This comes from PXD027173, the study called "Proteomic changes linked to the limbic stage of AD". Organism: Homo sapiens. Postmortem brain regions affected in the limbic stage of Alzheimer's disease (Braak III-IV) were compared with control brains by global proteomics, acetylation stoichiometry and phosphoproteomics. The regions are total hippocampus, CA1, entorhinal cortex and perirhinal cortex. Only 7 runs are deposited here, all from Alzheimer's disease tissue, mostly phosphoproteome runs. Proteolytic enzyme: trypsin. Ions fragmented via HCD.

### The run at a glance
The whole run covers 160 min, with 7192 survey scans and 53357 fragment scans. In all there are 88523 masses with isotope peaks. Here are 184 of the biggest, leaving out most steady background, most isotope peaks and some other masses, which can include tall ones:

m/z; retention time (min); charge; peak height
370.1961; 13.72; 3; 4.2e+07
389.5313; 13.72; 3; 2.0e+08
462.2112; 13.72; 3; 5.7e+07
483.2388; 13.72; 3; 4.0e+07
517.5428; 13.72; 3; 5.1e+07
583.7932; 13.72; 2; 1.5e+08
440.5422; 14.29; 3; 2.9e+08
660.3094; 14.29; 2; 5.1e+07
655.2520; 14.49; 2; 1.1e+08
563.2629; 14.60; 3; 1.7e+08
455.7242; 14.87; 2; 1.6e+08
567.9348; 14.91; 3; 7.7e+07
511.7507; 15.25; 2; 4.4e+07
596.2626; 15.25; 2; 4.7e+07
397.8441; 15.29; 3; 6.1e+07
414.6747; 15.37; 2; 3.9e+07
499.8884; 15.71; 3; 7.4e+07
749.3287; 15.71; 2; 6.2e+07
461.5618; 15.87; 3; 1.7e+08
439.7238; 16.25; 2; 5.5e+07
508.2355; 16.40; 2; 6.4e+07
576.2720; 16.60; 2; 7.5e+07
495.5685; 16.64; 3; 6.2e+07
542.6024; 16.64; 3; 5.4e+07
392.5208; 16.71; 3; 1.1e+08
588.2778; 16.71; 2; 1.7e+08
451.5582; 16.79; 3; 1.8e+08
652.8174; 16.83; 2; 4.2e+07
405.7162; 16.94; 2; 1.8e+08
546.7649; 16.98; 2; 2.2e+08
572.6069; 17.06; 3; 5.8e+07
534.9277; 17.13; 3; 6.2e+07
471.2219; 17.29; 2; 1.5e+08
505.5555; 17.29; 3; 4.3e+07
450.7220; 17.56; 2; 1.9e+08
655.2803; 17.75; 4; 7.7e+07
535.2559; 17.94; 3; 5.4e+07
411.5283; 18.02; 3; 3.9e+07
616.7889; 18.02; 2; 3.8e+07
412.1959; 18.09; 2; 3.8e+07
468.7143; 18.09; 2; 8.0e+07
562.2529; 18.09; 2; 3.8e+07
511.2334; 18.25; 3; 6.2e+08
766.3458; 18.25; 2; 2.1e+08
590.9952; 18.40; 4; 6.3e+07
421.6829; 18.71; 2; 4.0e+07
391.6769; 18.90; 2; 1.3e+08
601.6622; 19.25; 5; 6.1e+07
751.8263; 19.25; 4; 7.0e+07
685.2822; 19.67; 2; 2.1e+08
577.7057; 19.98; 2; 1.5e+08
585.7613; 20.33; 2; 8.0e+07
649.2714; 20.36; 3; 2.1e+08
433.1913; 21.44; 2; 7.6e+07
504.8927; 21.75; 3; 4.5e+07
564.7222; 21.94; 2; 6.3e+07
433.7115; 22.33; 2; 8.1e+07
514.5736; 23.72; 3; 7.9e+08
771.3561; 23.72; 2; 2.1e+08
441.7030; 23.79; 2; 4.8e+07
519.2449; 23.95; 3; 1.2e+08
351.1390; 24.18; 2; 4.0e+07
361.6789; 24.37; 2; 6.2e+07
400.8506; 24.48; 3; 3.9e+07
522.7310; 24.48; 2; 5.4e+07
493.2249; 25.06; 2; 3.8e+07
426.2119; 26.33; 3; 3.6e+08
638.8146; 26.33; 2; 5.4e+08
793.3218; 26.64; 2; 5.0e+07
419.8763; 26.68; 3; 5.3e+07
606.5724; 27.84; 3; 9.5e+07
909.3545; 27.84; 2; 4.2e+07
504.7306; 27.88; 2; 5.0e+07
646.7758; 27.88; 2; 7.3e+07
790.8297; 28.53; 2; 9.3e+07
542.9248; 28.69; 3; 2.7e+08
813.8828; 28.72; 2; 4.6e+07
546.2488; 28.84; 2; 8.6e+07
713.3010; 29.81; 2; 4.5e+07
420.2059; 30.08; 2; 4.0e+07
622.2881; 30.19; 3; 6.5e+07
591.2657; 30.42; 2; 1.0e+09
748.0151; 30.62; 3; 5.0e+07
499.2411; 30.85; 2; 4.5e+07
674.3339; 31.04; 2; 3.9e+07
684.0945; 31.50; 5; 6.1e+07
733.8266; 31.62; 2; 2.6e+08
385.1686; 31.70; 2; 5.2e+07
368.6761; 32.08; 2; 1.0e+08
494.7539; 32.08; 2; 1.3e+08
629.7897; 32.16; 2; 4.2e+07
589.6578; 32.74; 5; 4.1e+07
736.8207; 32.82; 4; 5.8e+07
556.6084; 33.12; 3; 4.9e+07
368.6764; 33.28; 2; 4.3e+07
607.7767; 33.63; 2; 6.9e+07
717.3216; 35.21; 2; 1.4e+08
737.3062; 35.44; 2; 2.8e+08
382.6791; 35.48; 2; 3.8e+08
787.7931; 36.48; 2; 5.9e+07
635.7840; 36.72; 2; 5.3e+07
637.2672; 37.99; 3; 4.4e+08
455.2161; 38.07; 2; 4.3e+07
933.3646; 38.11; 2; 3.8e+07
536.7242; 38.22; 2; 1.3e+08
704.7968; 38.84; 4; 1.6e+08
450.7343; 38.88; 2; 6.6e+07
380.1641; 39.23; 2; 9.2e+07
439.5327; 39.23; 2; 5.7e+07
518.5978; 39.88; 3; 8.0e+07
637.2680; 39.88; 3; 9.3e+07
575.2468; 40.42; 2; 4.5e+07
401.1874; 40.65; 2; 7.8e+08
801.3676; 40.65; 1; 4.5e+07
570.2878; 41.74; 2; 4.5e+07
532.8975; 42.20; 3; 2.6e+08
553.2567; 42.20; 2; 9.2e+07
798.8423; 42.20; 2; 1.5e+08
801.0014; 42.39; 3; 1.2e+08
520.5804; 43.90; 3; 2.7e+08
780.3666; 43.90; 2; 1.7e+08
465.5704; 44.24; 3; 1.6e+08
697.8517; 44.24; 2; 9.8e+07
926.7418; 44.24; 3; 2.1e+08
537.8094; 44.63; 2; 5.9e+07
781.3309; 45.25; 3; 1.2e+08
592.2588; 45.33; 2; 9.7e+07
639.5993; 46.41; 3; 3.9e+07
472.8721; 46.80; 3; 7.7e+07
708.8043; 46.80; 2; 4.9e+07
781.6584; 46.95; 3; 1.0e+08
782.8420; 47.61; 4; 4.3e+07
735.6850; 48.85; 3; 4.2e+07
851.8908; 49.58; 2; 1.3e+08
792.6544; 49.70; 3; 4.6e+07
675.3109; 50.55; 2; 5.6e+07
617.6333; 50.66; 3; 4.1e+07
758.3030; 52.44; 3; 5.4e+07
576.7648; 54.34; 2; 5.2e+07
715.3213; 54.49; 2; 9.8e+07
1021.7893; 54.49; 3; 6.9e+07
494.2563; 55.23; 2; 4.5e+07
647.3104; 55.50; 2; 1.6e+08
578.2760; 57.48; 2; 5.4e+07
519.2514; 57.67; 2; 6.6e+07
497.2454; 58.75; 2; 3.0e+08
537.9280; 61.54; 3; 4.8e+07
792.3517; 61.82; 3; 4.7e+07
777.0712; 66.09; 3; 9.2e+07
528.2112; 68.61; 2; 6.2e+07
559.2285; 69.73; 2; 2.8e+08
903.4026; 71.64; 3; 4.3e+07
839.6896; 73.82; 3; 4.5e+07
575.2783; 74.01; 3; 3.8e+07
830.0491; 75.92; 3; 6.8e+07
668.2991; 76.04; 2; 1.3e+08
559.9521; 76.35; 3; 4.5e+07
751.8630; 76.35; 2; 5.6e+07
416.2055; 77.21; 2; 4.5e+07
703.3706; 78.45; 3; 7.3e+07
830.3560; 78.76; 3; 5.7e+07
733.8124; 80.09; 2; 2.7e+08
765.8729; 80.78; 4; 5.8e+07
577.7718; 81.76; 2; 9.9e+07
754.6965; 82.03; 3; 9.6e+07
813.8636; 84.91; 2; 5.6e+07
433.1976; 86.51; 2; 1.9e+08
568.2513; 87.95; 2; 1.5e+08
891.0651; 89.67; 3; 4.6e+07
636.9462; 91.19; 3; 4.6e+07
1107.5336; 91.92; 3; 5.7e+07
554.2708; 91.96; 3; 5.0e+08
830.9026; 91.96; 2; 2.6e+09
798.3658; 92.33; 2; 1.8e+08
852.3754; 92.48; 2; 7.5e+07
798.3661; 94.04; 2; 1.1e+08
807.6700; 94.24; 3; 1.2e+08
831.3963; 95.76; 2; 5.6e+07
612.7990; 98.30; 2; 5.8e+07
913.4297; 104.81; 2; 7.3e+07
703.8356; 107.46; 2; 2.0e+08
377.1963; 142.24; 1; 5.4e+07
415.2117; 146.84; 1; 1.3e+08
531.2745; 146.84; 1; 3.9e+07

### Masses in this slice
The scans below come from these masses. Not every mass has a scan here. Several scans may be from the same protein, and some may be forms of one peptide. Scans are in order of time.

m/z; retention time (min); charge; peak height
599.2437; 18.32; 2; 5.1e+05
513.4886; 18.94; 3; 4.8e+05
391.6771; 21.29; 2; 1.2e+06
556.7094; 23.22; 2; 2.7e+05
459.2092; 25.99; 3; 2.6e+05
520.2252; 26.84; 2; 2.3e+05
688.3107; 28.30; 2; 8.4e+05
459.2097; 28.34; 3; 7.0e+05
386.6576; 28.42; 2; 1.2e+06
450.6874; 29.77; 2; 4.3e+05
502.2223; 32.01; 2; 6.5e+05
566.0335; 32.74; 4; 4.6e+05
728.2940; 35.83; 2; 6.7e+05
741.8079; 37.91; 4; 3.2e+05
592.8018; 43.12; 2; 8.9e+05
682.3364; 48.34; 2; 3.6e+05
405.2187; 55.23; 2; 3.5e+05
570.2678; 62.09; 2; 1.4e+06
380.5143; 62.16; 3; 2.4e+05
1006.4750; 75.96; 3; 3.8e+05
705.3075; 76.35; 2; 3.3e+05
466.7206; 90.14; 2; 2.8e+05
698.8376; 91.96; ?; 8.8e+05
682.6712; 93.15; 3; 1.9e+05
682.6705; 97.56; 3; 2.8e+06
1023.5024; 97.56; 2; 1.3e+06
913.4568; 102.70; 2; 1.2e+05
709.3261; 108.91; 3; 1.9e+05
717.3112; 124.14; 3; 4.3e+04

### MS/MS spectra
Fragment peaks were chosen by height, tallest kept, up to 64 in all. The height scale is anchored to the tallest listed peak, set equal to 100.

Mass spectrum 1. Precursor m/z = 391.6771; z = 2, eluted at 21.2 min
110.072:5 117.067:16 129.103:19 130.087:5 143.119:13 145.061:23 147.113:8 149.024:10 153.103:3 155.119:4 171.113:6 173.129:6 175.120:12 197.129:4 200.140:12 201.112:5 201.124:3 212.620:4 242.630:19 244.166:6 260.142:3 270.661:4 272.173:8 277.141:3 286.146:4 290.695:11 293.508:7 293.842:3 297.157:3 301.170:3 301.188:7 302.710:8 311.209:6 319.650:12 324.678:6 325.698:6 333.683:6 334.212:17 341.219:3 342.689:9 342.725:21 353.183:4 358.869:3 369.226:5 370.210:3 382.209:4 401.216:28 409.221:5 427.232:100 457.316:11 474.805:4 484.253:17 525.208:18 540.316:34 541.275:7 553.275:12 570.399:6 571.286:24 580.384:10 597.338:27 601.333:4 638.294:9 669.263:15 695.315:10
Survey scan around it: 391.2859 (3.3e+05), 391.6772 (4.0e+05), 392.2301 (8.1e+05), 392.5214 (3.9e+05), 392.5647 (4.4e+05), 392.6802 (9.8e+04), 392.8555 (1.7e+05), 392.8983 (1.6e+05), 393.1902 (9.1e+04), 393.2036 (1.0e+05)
Peak labels: [(427.232, "y5-98"), (540.316, "y6-98"), (597.338, "y7-98"), (145.061, "b2"), (129.103, "y1-18"), (525.208, "y5"), (117.067, "a2"), (143.119, "int(GL-28)"), (319.650, "y6^2+"), (695.315, "y7"), (638.294, "y6"), (342.689, "precursor-98^2+"), (147.113, "y1"), (301.188, "y3"), (244.166, "y2"), (171.113, "int(GL)"), (130.087, "y1-17"), (270.661, "y6-98^2+"), (370.210, "y4-98"), (297.157, "b4-18")]
Peptide candidates:
- SGLGS(+79.97)GPK (99%)
Source protein: Glutathione S-transferase 3, mitochondrial (MGST3, O14880)

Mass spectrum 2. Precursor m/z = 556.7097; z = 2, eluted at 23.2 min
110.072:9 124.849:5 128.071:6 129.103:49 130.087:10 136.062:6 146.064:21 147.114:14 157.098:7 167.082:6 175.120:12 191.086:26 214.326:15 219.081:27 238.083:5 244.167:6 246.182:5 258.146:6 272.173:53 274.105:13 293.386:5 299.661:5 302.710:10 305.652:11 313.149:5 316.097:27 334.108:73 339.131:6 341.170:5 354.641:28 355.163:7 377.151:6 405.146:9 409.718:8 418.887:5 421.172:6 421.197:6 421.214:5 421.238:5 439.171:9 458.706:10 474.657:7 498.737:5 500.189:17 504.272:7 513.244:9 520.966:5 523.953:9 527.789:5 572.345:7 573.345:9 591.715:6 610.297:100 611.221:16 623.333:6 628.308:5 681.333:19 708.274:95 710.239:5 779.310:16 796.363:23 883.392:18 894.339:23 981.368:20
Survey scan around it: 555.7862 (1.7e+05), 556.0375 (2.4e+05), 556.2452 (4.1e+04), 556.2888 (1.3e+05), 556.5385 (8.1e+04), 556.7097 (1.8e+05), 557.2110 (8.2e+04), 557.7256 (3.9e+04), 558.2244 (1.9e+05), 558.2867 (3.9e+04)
Peak labels: [(610.297, "y6-98"), (708.274, "y6"), (334.108, "b3"), (272.173, "y2"), (354.641, "y6^2+"), (316.097, "b3-18"), (219.081, "b2"), (191.086, "a2"), (894.339, "y8"), (796.363, "y8-98"), (981.368, "y9"), (681.333, "y7-98"), (883.392, "y9-98"), (611.221, "y5"), (779.310, "y7"), (274.105, "int(SDA)"), (175.120, "y1"), (305.652, "y6-98^2+"), (405.146, "b4"), (439.171, "y3"), (513.244, "y5-98"), (377.151, "a4"), (341.170, "y7-98^2+")]
Peptide candidates:
- MSDAPGDS(+79.97)PR (99%)
Source protein: Isoform 2 of Protocadherin-1 (PCDH1, Q08174-2) (or a close relative)

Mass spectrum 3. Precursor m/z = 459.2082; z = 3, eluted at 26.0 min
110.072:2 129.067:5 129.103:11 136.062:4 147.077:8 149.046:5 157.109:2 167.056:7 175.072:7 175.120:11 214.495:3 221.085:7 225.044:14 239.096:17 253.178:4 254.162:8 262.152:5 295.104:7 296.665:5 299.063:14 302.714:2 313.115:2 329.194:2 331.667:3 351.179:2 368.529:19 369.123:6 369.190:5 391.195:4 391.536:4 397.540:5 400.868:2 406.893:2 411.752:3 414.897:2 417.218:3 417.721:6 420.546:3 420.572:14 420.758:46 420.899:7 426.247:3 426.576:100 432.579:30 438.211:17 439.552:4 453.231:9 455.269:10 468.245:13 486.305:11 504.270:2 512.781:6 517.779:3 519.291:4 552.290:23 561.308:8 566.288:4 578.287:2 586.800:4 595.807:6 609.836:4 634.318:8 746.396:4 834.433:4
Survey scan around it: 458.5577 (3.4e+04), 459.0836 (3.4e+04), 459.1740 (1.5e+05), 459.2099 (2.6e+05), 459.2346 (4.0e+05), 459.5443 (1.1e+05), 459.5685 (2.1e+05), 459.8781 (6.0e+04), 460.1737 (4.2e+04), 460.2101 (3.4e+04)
Peak labels: [(552.290, "y10-98^2+"), (468.245, "y8^2+"), (175.120, "y1"), (634.318, "y5"), (147.077, "a2"), (175.072, "b2"), (417.721, "y7^2+"), (595.807, "y11-98^2+"), (262.152, "y2"), (834.433, "y7"), (391.195, "y3"), (519.291, "y4"), (517.779, "y9^2+"), (157.109, "y1-18")]
Peptide candidates:
- SSS(+79.97)VTSIDKESR (99%)
Source protein: Syntaxin-binding protein 5 (STXBP5, Q5T5C0)

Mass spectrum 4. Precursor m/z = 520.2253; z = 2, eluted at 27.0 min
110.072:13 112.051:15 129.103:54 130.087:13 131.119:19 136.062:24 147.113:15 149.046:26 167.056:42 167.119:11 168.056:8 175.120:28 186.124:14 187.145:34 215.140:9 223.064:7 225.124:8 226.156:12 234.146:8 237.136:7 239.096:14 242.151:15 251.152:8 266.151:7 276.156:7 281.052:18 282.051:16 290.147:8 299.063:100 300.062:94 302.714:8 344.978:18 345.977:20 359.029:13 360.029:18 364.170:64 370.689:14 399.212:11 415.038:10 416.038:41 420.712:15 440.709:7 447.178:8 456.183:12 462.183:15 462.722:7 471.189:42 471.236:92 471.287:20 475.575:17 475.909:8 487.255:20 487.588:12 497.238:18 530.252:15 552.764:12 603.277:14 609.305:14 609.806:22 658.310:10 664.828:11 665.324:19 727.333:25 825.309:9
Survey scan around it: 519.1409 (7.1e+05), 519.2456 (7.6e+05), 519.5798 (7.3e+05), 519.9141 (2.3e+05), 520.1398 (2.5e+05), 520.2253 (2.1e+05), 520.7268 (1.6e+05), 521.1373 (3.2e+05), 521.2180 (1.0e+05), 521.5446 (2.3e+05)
Peak labels: [(471.236, "precursor-98^2+"), (364.170, "y6-98^2+"), (187.145, "a2"), (175.120, "y1"), (727.333, "y6-98"), (530.252, "y4"), (420.712, "y7-98^2+"), (110.072, "H immonium"), (399.212, "y3"), (658.310, "y5"), (215.140, "b2"), (825.309, "y6")]
Peptide candidates:
- TLS(+79.97)QMSHR (99%)
Source protein: Rap guanine nucleotide exchange factor 4 (RAPGEF4, Q8WZA2)

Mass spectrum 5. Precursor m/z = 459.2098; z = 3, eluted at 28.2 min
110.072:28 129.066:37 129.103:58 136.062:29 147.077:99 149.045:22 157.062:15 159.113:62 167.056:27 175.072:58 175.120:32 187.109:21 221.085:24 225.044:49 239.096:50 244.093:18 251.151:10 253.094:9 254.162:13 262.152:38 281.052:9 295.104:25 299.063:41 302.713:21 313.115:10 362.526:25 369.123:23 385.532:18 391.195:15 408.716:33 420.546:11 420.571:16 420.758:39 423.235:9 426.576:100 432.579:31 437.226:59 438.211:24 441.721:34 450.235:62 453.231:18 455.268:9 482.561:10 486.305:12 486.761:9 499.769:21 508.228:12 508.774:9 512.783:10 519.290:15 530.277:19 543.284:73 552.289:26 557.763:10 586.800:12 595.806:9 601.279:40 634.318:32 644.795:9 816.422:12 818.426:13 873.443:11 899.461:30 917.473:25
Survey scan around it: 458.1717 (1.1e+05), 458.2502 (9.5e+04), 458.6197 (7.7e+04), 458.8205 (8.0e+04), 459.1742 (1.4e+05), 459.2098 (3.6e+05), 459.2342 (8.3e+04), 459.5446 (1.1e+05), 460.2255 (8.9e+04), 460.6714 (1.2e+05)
Same precursor as scan 3, but 2 min later. A modification may sit on another residue here, which would move the fragments between the two sites. Recurring here: scan 3's b2, y1, y2, y3, y4 and y5.
Peak labels: [(147.077, "a2"), (175.072, "b2"), (601.279, "y10^2+"), (262.152, "y2"), (408.716, "y7-98^2+"), (175.120, "y1"), (634.318, "y5"), (552.289, "y10-98^2+"), (917.473, "y8-98"), (244.093, "b3-18"), (391.195, "y3"), (519.290, "y4"), (157.062, "b2-18"), (816.422, "y7-98"), (508.228, "y8^2+"), (557.763, "y9^2+"), (595.806, "y11-98^2+"), (508.774, "y9-98^2+"), (644.795, "y11^2+")]
Peptide candidates:
- SSSVTS(+79.97)IDKESR (98%)
Source protein: Syntaxin-binding protein 5 (STXBP5, Q5T5C0)

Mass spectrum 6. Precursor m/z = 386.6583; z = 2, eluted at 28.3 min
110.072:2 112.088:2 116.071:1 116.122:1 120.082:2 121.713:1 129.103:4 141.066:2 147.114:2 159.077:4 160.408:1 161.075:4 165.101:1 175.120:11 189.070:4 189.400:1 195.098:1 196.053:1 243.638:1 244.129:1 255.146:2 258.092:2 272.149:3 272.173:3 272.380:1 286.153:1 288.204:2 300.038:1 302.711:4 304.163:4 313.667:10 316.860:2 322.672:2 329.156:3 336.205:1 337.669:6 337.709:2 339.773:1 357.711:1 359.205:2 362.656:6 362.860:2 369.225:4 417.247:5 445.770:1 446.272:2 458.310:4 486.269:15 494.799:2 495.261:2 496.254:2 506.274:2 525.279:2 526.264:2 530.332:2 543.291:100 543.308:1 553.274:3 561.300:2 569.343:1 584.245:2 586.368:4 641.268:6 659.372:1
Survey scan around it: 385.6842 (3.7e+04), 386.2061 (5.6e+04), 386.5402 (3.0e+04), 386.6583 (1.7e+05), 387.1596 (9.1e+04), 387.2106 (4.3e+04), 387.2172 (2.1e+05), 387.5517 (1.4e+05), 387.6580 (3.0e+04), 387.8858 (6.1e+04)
Peak labels: [(543.291, "y6-98"), (486.269, "y5-98"), (641.268, "y6"), (337.669, "precursor-98^2+"), (129.103, "y1-18"), (161.075, "a2"), (189.070, "b2"), (272.149, "y6-98^2+"), (584.245, "y5"), (147.114, "y1"), (243.638, "y5-98^2+")]
Peptide candidates:
- MGNGS(+79.97)VK (60%)
- something else (40%)

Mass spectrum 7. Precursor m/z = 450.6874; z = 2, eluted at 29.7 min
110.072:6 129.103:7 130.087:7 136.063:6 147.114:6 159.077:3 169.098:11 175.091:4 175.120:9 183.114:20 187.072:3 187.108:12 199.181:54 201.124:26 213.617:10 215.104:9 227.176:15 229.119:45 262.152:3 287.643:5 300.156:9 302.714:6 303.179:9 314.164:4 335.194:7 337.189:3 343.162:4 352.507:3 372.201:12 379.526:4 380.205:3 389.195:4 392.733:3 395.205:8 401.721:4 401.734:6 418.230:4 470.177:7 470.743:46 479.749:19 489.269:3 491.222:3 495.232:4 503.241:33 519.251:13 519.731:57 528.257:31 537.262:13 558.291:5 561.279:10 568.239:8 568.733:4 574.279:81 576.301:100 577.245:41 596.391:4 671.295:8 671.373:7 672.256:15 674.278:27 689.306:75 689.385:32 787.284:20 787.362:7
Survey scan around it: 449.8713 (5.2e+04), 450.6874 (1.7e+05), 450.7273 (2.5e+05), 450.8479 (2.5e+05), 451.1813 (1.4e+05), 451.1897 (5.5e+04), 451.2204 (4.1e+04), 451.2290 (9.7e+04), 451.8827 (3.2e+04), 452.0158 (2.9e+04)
Peak labels: [(574.279, "y5-98"), (689.306, "y6-98"), (229.119, "b2"), (503.241, "y4-98"), (201.124, "a2"), (787.284, "y6"), (672.256, "y5"), (372.201, "y3-98"), (175.120, "y1"), (300.156, "b3"), (303.179, "y2"), (470.177, "y3"), (287.643, "y5-98^2+")]
Peptide candidates:
- LDAMS(+79.97)QR (99%)
Source protein: 1-phosphatidylinositol 4,5-bisphosphate phosphodiesterase delta-3 (PLCD3, Q8N3E9)

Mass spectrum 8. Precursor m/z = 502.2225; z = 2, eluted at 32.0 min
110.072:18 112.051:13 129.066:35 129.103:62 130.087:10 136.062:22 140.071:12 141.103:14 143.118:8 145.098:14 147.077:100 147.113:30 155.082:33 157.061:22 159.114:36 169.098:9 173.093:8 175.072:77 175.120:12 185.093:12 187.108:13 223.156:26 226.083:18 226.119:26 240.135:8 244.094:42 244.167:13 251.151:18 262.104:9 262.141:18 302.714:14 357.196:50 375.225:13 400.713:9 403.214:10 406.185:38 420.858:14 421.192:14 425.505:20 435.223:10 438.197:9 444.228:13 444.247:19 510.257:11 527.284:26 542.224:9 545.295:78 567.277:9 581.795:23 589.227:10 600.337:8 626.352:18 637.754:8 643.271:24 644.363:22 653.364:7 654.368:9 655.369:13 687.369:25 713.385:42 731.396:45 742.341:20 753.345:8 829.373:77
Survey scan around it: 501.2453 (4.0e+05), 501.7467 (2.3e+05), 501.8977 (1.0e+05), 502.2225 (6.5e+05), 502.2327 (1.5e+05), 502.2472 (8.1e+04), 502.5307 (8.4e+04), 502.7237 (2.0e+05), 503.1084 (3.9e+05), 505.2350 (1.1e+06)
Compared with scan 3, the neutral mass is about 372.17 Da lighter. Recurring here: scan 3's b2. Shifted by that mass: scan 3's y4 to 147.113 (y1 here), y5 to 262.141 (y2 here).
Peak labels: [(147.077, "a2"), (545.295, "y5-98"), (175.072, "b2"), (829.373, "y7"), (129.103, "y1-18"), (731.396, "y7-98"), (244.094, "b3-18"), (406.185, "y7-18^2+"), (159.114, "int(SV-28)"), (147.113, "y1"), (643.271, "y5"), (644.363, "y6-98"), (157.061, "b2-18"), (742.341, "y6"), (444.247, "y4-98"), (262.141, "y2"), (187.108, "int(SV)"), (375.225, "y3"), (130.087, "y1-17"), (542.224, "y4"), (262.104, "b3"), (169.098, "int(SV-18)")]
Peptide candidates:
- SSSVTS(+79.97)IDK (99%)
Source protein: Syntaxin-binding protein 5 (STXBP5, Q5T5C0)

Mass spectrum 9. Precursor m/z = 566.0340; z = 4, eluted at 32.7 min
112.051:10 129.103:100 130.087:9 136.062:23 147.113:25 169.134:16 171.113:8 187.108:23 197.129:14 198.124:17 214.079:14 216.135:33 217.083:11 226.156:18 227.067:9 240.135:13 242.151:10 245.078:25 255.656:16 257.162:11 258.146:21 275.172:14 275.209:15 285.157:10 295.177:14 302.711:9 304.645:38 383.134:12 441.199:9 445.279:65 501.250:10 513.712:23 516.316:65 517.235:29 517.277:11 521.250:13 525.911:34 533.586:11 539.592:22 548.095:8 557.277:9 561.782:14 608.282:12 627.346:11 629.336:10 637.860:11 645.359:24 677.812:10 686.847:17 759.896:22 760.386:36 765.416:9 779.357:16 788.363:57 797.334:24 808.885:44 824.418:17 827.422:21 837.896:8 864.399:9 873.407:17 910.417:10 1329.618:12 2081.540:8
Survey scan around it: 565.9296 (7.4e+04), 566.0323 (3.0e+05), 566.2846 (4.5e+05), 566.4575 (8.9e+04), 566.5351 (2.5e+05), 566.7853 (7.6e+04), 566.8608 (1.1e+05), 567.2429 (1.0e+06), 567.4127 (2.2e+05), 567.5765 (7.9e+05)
Peak labels: [(129.103, "y1-18"), (445.279, "y4"), (516.316, "y5"), (808.885, "b14^2+"), (304.645, "b5^2+"), (760.386, "y7"), (216.135, "b2"), (245.078, "int(ED)"), (147.113, "y1"), (645.359, "y6"), (539.592, "b14^3+"), (759.896, "b14-98^2+"), (258.146, "y2-17"), (827.422, "y15^2+"), (226.156, "int(PK)"), (873.407, "b15^2+"), (198.124, "b2-18"), (824.418, "b15-98^2+"), (686.847, "b12^2+"), (255.656, "b5-98^2+"), (169.134, "int(PV-28)"), (197.129, "int(PV)"), (275.172, "y2"), (561.782, "precursor-17^4+"), (521.250, "int(KS(+79.97)PK)"), (383.134, "b3"), (608.282, "b5"), (1329.618, "y12"), (257.162, "y2-18"), (627.346, "y6-18"), (637.860, "b12-98^2+"), (217.083, "int(ED-28)"), (629.336, "b11^2+"), (242.151, "int(LQ)"), (285.157, "b3-98"), (501.250, "b13^3+"), (864.399, "b15-18^2+"), (130.087, "y1-17"), (227.067, "int(ED-18)"), (441.199, "int(PVED)"), (171.113, "int(GL)")]
Peptide candidates:
- SKS(+79.97)PKPVKPVEDEDEAGLQK (85%)
- S(+79.97)KSPKPVKPVEDEDEAGLQK (15%)
The peaks do not settle the modification site.
Source protein: Isoform 2 of Protocadherin-1 (PCDH1, Q08174-2) (or a close relative)

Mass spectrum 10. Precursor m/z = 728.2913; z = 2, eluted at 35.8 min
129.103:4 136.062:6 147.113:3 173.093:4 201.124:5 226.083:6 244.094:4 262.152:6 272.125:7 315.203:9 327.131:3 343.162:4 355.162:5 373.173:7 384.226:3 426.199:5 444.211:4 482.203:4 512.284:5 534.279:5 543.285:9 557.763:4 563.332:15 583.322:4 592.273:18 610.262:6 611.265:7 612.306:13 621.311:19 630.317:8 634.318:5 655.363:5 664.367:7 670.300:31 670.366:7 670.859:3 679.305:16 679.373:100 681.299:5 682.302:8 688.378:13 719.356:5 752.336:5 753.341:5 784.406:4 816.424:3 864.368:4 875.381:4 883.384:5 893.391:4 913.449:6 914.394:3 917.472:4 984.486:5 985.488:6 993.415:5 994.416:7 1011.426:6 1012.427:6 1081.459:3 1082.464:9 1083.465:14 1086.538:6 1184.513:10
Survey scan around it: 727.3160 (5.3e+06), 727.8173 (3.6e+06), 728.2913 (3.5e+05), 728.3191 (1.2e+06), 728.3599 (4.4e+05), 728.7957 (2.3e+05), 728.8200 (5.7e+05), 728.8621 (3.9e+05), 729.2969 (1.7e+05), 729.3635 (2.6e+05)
Compared with scan 5, this peptide measures about 79.96 Da heavier. Recurring here: scan 5's y2, y5 and y9^2+.
Peak labels: [(592.273, "y10-98^2+"), (679.305, "precursor-98^2+"), (262.152, "y2"), (634.318, "y5"), (557.763, "y9^2+"), (917.472, "y8-98"), (444.211, "b5-98"), (244.094, "b3-98"), (343.162, "b4-98"), (816.424, "y7-98"), (914.394, "y7")]
Peptide candidates:
- SSS(+79.97)VTS(+79.97)IDKESR (70%)
- S(+79.97)SSVTS(+79.97)IDKESR (15%)
- something else (15%)
The peaks do not settle the modification site.
Source protein: Syntaxin-binding protein 5 (STXBP5, Q5T5C0)

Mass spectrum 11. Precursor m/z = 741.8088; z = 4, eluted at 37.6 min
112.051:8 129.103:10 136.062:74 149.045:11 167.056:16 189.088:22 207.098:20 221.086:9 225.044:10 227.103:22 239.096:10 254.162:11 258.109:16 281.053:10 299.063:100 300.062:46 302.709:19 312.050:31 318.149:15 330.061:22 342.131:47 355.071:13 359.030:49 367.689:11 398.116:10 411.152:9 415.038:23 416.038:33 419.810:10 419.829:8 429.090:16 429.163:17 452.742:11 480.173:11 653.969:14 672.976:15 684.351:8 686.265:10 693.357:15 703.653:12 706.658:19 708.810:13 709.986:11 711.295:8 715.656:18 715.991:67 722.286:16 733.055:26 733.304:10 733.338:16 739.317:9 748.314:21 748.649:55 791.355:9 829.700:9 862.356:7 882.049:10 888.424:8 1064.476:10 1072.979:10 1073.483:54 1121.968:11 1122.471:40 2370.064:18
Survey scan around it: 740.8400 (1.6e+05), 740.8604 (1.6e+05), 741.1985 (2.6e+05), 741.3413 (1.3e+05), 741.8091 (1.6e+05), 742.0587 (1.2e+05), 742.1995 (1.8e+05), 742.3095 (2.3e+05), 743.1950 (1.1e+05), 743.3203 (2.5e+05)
Peak labels: [(748.649, "b20^3+ 13C"), (189.088, "y2-18"), (748.314, "b20^3+"), (207.098, "y2"), (722.286, "y7"), (367.689, "b7^2+"), (452.742, "b9^2+"), (254.162, "b2"), (1121.968, "b20^2+"), (1072.979, "b20-98^2+")]
Peptide candidates:
- RPGTQGHLGPEKEEEES(+79.97)DGEPEDSSTS (60%)
- something else (40%)
Source protein: DIS3-like exonuclease 2 (DIS3L2, Q8IYB7), if the peptide is right

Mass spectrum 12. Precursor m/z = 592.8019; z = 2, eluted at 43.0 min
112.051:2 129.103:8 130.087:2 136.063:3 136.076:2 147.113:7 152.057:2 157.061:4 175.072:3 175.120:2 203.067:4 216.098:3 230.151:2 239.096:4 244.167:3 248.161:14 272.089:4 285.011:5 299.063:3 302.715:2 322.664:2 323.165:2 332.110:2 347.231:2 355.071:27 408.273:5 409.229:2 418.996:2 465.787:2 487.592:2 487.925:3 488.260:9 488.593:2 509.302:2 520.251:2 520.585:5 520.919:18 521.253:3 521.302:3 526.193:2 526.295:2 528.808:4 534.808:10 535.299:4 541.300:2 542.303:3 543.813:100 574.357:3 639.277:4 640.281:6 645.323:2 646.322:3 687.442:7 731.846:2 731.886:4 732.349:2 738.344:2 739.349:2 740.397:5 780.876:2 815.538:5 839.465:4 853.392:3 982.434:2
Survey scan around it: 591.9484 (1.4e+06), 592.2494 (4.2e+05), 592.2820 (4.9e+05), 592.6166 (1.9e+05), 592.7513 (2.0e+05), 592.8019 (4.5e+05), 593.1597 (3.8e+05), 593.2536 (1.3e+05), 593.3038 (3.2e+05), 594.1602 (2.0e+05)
Peak labels: [(543.813, "precursor-98^2+"), (248.161, "y2"), (129.103, "y1-18"), (687.442, "y6"), (147.113, "y1"), (815.538, "y7"), (740.397, "b7-98"), (408.273, "y7^2+"), (203.067, "int(SD)"), (272.089, "b3-98"), (839.465, "b8-98"), (157.061, "b2-98"), (574.357, "y5"), (175.072, "int(SD-28)"), (130.087, "y1-17"), (347.231, "y3"), (230.151, "y2-18"), (465.787, "y8^2+"), (509.302, "y9^2+")]
Peptide candidates:
- S(+79.97)SDKLNLVTK (90%)
- SS(+79.97)DKLNLVTK (10%)
The peaks do not settle the modification site.
Source protein: WD repeat-containing protein 20 (WDR20, Q8TBZ3)

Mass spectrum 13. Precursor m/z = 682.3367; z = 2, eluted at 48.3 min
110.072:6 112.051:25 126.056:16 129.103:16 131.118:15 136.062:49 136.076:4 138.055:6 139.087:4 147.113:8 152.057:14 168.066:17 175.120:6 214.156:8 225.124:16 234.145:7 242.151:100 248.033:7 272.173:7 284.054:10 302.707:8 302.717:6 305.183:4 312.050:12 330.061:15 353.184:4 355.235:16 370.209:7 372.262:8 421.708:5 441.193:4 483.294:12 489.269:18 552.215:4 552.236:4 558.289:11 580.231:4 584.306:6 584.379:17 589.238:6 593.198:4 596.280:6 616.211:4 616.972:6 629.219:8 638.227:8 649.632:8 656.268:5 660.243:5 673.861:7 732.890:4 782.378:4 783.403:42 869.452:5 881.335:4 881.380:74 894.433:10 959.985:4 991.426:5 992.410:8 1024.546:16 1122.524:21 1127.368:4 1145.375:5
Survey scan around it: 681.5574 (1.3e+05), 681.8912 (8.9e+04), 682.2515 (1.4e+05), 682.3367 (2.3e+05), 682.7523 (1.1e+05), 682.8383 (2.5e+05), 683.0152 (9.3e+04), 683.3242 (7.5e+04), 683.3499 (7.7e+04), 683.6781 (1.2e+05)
Peak labels: [(242.151, "b2"), (881.380, "y8"), (783.403, "y8-98"), (1122.524, "y10"), (489.269, "y5"), (225.124, "b2-17"), (129.103, "y1-18"), (1024.546, "y10-98"), (355.235, "b3"), (483.294, "b4"), (558.289, "y6-98"), (992.410, "y9-17"), (147.113, "y1"), (214.156, "a2"), (370.209, "int(QLQ)"), (234.145, "y2"), (991.426, "y9-18"), (656.268, "y6"), (441.193, "y8^2+"), (305.183, "y3")]
Peptide candidates:
- IQLQPQS(+79.97)PSASK (99%)
Source protein: Isoform 2 of Protocadherin-1 (PCDH1, Q08174-2) (or a close relative)

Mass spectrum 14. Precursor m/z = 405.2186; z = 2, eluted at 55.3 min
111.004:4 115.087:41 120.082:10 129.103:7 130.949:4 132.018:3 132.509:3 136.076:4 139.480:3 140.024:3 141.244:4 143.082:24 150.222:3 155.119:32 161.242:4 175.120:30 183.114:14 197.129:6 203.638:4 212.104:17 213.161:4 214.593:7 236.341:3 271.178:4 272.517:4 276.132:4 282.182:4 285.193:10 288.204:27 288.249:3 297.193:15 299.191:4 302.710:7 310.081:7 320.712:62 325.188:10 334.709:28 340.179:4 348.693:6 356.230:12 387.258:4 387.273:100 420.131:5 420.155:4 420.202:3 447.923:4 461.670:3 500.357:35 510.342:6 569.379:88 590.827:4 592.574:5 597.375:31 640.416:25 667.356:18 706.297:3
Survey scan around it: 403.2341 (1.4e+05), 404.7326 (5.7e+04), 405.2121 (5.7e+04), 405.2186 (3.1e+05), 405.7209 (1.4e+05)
Peak labels: [(387.273, "y3"), (569.379, "y5-98"), (320.712, "y6-98^2+"), (115.087, "a2"), (500.357, "y4"), (175.120, "y1"), (288.204, "y2"), (640.416, "y6-98"), (143.082, "b2"), (667.356, "y5"), (212.104, "b3-98"), (356.230, "precursor-98^2+"), (325.188, "b4-98"), (285.193, "y5-98^2+"), (310.081, "b3"), (271.178, "y2-17"), (213.161, "int(IV)")]
Peptide candidates:
- AAS(+79.97)IVLR (90%)
- AAS(+79.97)LVIR (5%)
These differ only by I and L, which have the same mass.
Source protein: Rap guanine nucleotide exchange factor 4 (RAPGEF4, Q8WZA2) (or a close relative)

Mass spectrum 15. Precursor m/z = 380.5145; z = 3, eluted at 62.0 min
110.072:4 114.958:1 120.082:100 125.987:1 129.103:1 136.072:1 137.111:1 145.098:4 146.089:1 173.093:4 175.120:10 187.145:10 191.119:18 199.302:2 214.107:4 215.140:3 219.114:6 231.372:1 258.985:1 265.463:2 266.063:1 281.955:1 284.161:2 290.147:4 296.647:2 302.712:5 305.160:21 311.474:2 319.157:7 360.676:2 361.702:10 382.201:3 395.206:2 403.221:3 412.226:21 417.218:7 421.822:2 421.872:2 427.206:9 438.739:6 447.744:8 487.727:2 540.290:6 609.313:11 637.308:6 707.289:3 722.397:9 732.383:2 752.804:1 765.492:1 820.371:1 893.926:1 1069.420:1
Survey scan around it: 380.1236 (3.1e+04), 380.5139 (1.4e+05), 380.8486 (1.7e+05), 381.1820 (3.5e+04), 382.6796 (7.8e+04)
Peak labels: [(120.082, "F immonium"), (305.160, "y5-98^2+"), (412.226, "y7-98^2+"), (191.119, "a2"), (609.313, "y5-98"), (361.702, "y6-98^2+"), (175.120, "y1"), (187.145, "int(TL-28)"), (427.206, "y3"), (722.397, "y6-98"), (447.744, "y8-98^2+"), (540.290, "y4"), (219.114, "b2"), (290.147, "y2"), (173.093, "int(AT)"), (214.107, "y3^2+"), (110.072, "H immonium"), (145.098, "int(AT-28)"), (707.289, "y5"), (215.140, "int(TL)"), (487.727, "y8-18^2+"), (820.371, "y6")]
Peptide candidates:
- FATLS(+79.97)LHDR (99%)
Source protein: WD repeat-containing protein 20 (WDR20, Q8TBZ3)

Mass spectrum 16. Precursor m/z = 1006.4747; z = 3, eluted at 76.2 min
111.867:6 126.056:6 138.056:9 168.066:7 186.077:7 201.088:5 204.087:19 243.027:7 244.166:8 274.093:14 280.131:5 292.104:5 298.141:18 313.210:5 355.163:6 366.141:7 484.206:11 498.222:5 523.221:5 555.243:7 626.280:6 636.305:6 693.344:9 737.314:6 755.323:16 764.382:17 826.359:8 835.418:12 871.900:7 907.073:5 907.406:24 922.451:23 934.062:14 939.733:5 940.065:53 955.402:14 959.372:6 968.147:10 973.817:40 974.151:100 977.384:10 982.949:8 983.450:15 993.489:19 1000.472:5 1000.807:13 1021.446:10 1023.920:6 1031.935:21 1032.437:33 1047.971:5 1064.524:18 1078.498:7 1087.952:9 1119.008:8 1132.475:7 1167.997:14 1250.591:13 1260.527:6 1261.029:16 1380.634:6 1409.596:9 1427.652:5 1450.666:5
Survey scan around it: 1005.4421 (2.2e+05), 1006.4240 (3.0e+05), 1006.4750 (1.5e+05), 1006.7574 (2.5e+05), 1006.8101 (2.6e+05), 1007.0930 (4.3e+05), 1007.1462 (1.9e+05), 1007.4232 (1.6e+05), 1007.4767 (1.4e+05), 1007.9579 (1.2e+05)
Peak labels: [(974.151, "precursor-98^3+ 13C"), (973.817, "precursor-98^3+"), (1000.807, "precursor-17^3+"), (1078.498, "y19^2+"), (636.305, "y5"), (523.221, "y4"), (313.210, "b2"), (1000.472, "precursor-18^3+"), (1427.652, "y12")]
Peptide candidates:
- RRPVSVS(+79.97)PSSSQEISENQYAVIC(+57.02)SEK (45%)
- RRPVS(+79.97)VSPSSSQEISENQYAVIC(+57.02)SEK (10%)
- something else (45%)
The peaks do not settle the modification site.
Source protein: Syntaxin-binding protein 5 (STXBP5, Q5T5C0), if the peptide is right

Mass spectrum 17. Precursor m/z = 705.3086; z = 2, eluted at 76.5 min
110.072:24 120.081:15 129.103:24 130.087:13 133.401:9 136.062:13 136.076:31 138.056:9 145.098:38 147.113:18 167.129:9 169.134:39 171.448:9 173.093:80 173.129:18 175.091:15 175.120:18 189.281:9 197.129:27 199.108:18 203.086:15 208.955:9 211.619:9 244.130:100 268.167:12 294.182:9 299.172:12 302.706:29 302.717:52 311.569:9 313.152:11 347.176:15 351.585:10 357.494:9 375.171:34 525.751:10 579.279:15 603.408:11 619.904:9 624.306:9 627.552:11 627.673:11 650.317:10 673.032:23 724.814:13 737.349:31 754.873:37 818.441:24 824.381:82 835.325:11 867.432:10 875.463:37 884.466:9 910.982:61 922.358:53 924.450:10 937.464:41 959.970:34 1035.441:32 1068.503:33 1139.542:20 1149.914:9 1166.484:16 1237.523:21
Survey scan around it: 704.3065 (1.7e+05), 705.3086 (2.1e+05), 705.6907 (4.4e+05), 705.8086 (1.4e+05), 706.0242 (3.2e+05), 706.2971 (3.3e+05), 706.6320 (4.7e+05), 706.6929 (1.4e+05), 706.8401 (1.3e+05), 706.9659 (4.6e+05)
Peak labels: [(244.130, "b3"), (824.381, "y8-98"), (173.093, "b2"), (922.358, "y8"), (937.464, "y9-98"), (145.098, "a2"), (375.171, "b4"), (1068.503, "y10-98"), (1035.441, "y9"), (737.349, "y7-98"), (129.103, "y1-18"), (1237.523, "y11"), (1139.542, "y11-98"), (147.113, "y1"), (1166.484, "y10"), (175.091, "int(AM-28)"), (579.279, "y5-98"), (120.081, "F immonium"), (203.086, "int(AM)"), (347.176, "a4"), (130.087, "y1-17"), (835.325, "y7"), (650.317, "y6-98")]
Peptide candidates:
- TAAMLSSAES(+79.97)FSK (65%)
- TAAMLSSAESFS(+79.97)K (30%)
The peaks do not settle the modification site.
Source protein: Syntaxin-binding protein 5 (STXBP5, Q5T5C0)

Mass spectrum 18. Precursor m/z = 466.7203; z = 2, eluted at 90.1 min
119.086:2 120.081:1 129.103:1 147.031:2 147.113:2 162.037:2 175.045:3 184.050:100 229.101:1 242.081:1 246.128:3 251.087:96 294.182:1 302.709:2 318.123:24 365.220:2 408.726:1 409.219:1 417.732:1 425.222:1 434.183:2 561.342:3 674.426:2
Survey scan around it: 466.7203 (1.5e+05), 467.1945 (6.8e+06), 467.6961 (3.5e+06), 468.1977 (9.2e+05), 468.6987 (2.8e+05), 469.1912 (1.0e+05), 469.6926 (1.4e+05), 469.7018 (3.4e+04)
Peak labels: [(246.128, "a2"), (561.342, "y5-98"), (365.220, "y3"), (147.113, "y1"), (674.426, "y6-98"), (417.732, "precursor-98^2+"), (294.182, "y2"), (129.103, "y1-18"), (120.081, "F immonium")]
Peptide candidates:
- C(+57.02)LT(+79.97)IAFK (90%)
Source protein: 1-phosphatidylinositol 4,5-bisphosphate phosphodiesterase delta-3 (PLCD3, Q8N3E9)

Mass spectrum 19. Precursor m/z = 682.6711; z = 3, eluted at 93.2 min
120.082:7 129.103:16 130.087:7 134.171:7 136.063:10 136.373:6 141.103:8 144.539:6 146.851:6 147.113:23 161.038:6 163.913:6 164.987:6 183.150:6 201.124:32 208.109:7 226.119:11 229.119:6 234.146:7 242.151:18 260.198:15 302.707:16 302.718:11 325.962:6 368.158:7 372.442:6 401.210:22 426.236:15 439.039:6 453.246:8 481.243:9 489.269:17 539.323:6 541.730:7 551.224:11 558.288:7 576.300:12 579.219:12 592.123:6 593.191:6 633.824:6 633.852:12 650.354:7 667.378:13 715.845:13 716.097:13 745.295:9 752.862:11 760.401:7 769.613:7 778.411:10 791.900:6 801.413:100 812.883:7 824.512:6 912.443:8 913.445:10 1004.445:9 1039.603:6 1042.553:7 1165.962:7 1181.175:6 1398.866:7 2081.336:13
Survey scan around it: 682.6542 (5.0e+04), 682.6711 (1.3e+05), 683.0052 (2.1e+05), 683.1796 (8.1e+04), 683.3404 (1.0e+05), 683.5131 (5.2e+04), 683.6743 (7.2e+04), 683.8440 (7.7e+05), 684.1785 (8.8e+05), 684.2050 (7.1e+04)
Against scan 13, this peptide measures about 682.33 Da heavier. Shared peaks include scan 13's y1, y2 and y5.
Peak labels: [(801.413, "y8"), (147.113, "y1"), (401.210, "y8^2+"), (489.269, "y5"), (129.103, "y1-18"), (426.236, "int(PSIQ)"), (667.378, "int(PSIQLQ)"), (576.300, "y6"), (579.219, "b5"), (551.224, "a5"), (778.411, "b8-98"), (481.243, "b5-98"), (1004.445, "b9"), (745.295, "b7-18"), (912.443, "y9-17"), (234.146, "y2"), (130.087, "y1-17"), (558.288, "y6-18"), (1042.553, "y10"), (368.158, "b4-98"), (539.323, "int(PSIQL)")]
Peptide candidates:
- SNS(+79.97)PLPSIQLQPQSPSASK (70%)
- S(+79.97)NSPLPSIQLQPQSPSASK (30%)
The peaks do not settle the modification site.
Source protein: Isoform 2 of Protocadherin-1 (PCDH1, Q08174-2) (or a close relative)

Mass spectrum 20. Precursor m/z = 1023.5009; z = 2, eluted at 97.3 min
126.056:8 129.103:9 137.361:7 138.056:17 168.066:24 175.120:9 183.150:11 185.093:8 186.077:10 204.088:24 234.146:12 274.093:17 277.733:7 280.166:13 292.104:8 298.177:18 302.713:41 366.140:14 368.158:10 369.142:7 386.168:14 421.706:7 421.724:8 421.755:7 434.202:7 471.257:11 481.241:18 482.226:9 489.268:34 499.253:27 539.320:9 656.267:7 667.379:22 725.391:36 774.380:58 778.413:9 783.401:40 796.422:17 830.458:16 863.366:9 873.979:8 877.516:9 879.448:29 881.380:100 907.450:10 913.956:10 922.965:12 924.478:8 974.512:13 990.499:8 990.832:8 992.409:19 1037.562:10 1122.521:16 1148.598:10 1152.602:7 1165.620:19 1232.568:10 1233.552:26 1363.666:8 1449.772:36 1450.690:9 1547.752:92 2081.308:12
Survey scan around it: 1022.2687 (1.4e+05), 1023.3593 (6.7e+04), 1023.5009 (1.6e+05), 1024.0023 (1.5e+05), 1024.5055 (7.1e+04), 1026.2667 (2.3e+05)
Relative to scan 13, the neutral mass is about 682.33 Da heavier. Shared peaks include that scan's y2, y5, y6, y8 and y10. Shifted by that mass: scan 13's b2 to 924.478 (b9 here), b3 to 1037.562 (b10 here), b4 to 1165.620 (b11 here).
Peak labels: [(881.380, "y8"), (1547.752, "y14"), (774.380, "y14^2+"), (783.401, "y8-98"), (725.391, "y14-98^2+"), (1449.772, "y14-98"), (489.268, "y5"), (879.448, "y16^2+"), (499.253, "b5"), (1233.552, "y11-17"), (667.379, "int(PSIQLQ)"), (992.409, "y9-17"), (1165.620, "b11"), (481.241, "b5-18"), (298.177, "int(SPL)"), (796.422, "b8"), (830.458, "y16-98^2+"), (1122.521, "y10"), (386.168, "b4"), (974.512, "precursor-98^2+"), (280.166, "int(SPL-18)"), (234.146, "y2"), (922.965, "y17^2+"), (471.257, "y5-18"), (1232.568, "y11-18"), (1148.598, "b11-17"), (1037.562, "b10"), (907.450, "b9-17"), (913.956, "y17-18^2+"), (368.158, "b4-18"), (539.320, "int(PSIQL)"), (482.226, "b5-17"), (863.366, "y8-18"), (1450.690, "y13"), (129.103, "y1-18"), (778.413, "b8-18"), (924.478, "b9"), (185.093, "int(SP)"), (873.979, "y17-98^2+"), (1363.666, "y12"), (369.142, "b4-17"), (656.267, "y6"), (1152.602, "y11-98")]
Peptide candidates:
- SNSPLPSIQLQPQS(+79.97)PSASK (98%)
Source protein: Isoform 2 of Protocadherin-1 (PCDH1, Q08174-2) (or a close relative)

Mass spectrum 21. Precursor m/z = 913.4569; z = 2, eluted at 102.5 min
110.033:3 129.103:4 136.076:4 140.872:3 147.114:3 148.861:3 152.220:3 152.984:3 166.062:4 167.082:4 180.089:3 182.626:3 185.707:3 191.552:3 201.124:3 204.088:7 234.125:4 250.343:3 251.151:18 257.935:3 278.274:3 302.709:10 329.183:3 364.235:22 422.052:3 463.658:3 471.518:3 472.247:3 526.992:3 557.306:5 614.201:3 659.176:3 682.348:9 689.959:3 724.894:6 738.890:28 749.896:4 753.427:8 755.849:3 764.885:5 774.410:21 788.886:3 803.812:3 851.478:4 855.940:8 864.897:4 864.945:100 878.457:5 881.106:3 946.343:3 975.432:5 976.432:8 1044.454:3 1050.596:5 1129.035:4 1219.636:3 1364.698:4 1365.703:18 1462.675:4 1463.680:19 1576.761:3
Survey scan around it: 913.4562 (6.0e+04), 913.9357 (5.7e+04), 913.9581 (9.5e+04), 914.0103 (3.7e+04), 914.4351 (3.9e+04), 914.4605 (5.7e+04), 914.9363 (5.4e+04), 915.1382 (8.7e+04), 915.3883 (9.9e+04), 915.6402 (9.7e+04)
Peak labels: [(364.235, "b3"), (1463.680, "b13-18"), (251.151, "b2"), (975.432, "y9"), (557.306, "y5"), (136.076, "Y immonium"), (851.478, "b7"), (1364.698, "y13-98"), (1462.675, "y13"), (1576.761, "b14-18"), (788.886, "b14-18^2+")]
Peptide candidates:
- IHLPLNYPPGS(+79.97)PDLGR (90%)
Source protein: Isoform 2 of Protocadherin-1 (PCDH1, Q08174-2) (or a close relative)

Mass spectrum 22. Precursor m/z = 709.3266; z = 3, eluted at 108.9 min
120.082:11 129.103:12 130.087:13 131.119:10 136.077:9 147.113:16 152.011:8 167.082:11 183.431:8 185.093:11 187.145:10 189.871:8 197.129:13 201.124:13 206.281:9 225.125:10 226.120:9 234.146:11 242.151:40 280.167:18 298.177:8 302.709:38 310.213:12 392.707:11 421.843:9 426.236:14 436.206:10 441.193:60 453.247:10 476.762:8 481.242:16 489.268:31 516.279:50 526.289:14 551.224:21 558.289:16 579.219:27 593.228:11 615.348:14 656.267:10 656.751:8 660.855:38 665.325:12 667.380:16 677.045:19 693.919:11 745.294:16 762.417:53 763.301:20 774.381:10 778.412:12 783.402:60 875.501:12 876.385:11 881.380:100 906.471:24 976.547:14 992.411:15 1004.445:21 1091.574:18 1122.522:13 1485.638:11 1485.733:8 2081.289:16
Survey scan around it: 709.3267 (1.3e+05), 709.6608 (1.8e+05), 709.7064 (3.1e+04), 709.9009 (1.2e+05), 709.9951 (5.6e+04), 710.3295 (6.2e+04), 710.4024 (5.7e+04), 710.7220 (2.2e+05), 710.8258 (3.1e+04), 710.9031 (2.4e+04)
Against scan 20, the neutral mass is about 79.97 Da heavier. The peaks in common include scan 20's y2, y5, y6, y8, y10 and y14^2+. Moved by the same mass: that scan's b5 to 579.219, b8 to 876.385, b9 to 1004.445.
Peak labels: [(881.380, "y8"), (441.193, "y8^2+"), (783.402, "y8-98"), (242.151, "int(IQ)"), (489.268, "y5"), (579.219, "b5"), (906.471, "b9-98"), (1004.445, "b9"), (551.224, "a5"), (763.301, "b7"), (280.167, "int(SPL-18)"), (481.242, "b5-98"), (745.294, "b7-18"), (558.289, "y6-98"), (147.113, "y1"), (667.380, "int(PSIQLQ)"), (992.411, "y9-17"), (426.236, "int(PSIQ)"), (130.087, "y1-17"), (201.124, "int(SI)"), (1122.522, "y10"), (129.103, "y1-18"), (665.325, "b7-98"), (778.412, "b8-98"), (167.082, "int(SP-18)"), (185.093, "int(SP)"), (876.385, "b8"), (234.146, "y2"), (656.267, "y6"), (774.381, "y14^2+"), (226.120, "int(QP)"), (298.177, "int(SPL)")]
Peptide candidates:
- S(+79.97)NSPLPSIQLQPQS(+79.97)PSASK (50%)
- SNS(+79.97)PLPSIQLQPQS(+79.97)PSASK (45%)
The peaks do not settle the modification site.
Source protein: Isoform 2 of Protocadherin-1 (PCDH1, Q08174-2) (or a close relative)
Apparently also in the isolation window: LTLDTIFVPNTGK, 2+, precursor 709.90. Ions: y5 516.279, y6 615.348, y7 762.417, y8 875.501, y9 976.547, y10 1091.574

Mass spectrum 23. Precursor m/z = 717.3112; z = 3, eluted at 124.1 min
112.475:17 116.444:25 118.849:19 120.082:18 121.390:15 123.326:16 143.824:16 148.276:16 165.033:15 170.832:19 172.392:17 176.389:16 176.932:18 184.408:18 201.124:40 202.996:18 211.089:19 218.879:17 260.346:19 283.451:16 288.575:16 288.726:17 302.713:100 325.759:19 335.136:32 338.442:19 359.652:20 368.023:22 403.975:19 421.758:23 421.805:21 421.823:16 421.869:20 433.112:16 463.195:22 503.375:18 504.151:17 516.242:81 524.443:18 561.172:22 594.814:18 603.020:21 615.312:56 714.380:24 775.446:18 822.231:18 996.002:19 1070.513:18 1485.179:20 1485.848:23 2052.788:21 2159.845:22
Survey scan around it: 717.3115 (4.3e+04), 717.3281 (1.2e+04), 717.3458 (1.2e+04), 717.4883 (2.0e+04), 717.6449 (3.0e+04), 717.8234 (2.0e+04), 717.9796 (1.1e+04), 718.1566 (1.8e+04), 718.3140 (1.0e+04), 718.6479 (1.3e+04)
Peak labels: [(516.242, "y4"), (615.312, "y5"), (335.136, "b4-98"), (714.380, "y6"), (463.195, "b6-98"), (561.172, "b6"), (1070.513, "y10-18"), (504.151, "b5"), (433.112, "b4")]
Peptide candidates:
- (-17.03)-QPS(+79.97)GAGLC(+57.02)DISEGTVVPEDR (80%)
- (-17.03)-QPSGAGLC(+57.02)DIS(+79.97)EGTVVPEDR (5%)
- something else (15%)
The peaks do not settle the modification site.
Source protein: Syntaxin-binding protein 5 (STXBP5, Q5T5C0)

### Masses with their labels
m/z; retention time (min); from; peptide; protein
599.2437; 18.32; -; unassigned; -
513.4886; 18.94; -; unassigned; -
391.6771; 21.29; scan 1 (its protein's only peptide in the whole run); SGLGS(+79.97)GPK; MGST3 (rests on one peptide)
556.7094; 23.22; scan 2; MSDAPGDS(+79.97)PR; PCDH1 (or a close relative)
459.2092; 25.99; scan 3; SSS(+79.97)VTSIDKESR; STXBP5
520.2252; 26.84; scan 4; TLS(+79.97)QMSHR; RAPGEF4
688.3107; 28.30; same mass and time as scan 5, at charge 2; SSSVTS(+79.97)IDKESR; STXBP5
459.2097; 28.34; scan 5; SSSVTS(+79.97)IDKESR; STXBP5
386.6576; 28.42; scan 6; MGNGS(+79.97)VK (uncertain); -
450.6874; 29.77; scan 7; LDAMS(+79.97)QR; PLCD3
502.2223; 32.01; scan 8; SSSVTS(+79.97)IDK; STXBP5
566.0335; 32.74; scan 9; SKS(+79.97)PKPVKPVEDEDEAGLQK (site uncertain); PCDH1 (or a close relative)
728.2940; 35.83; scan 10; SSS(+79.97)VTS(+79.97)IDKESR (site uncertain); STXBP5
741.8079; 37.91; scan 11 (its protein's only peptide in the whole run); RPGTQGHLGPEKEEEES(+79.97)DGEPEDSSTS (uncertain); DIS3L2, if the peptide is right (rests on one peptide)
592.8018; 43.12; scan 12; S(+79.97)SDKLNLVTK (site uncertain); WDR20
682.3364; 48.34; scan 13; IQLQPQS(+79.97)PSASK; PCDH1 (or a close relative)
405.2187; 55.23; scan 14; AAS(+79.97)IVLR; RAPGEF4 (or a close relative)
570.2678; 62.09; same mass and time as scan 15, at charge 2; FATLS(+79.97)LHDR; WDR20
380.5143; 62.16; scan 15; FATLS(+79.97)LHDR; WDR20
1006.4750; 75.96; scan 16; RRPVSVS(+79.97)PSSSQEISENQYAVIC(+57.02)SEK (only a guess); STXBP5, if the peptide is right
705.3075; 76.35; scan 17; TAAMLSSAES(+79.97)FSK (site uncertain); STXBP5
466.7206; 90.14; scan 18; C(+57.02)LT(+79.97)IAFK; PLCD3
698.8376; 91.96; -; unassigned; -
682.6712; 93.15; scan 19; SNS(+79.97)PLPSIQLQPQSPSASK (site uncertain); PCDH1 (or a close relative)
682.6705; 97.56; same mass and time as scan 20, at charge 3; SNSPLPSIQLQPQS(+79.97)PSASK; PCDH1 (or a close relative)
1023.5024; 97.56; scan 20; SNSPLPSIQLQPQS(+79.97)PSASK; PCDH1 (or a close relative)
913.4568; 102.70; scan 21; IHLPLNYPPGS(+79.97)PDLGR; PCDH1 (or a close relative)
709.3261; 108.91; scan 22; S(+79.97)NSPLPSIQLQPQS(+79.97)PSASK (site uncertain); PCDH1 (or a close relative)
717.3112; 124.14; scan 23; (-17.03)-QPS(+79.97)GAGLC(+57.02)DISEGTVVPEDR (site uncertain); STXBP5

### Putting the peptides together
- Scans 2, 9, 13, 19, 20, 21 and 22: 5 peptides of Isoform 2 of Protocadherin-1 (PCDH1, Q08174-2). These scans cover residues 916-935, 942-967 and 971-989 of its 1237 residues. Each could also come from a close relative.
- Scans 3, 5, 8, 10, 17 and 23: 4 peptides of Syntaxin-binding protein 5 (STXBP5, Q5T5C0). These scans cover residues 690-709, 780-791 and 1122-1134 of its 1151 residues. Scan 16 may belong here too.
- Scans 4 and 14: 2 peptides of Rap guanine nucleotide exchange factor 4 (RAPGEF4, Q8WZA2). These scans cover residues 433-439 and 998-1005 of its 1011 residues. 1 of the peptides could also come from a close relative.
- Scans 7 and 18: 2 peptides of 1-phosphatidylinositol 4,5-bisphosphate phosphodiesterase delta-3 (PLCD3, Q8N3E9). These scans cover residues 138-144 and 174-180 of its 789 residues.
- Scans 12 and 15: 2 peptides of WD repeat-containing protein 20 (WDR20, Q8TBZ3). These scans cover residues 461-469 and 491-500 of its 569 residues.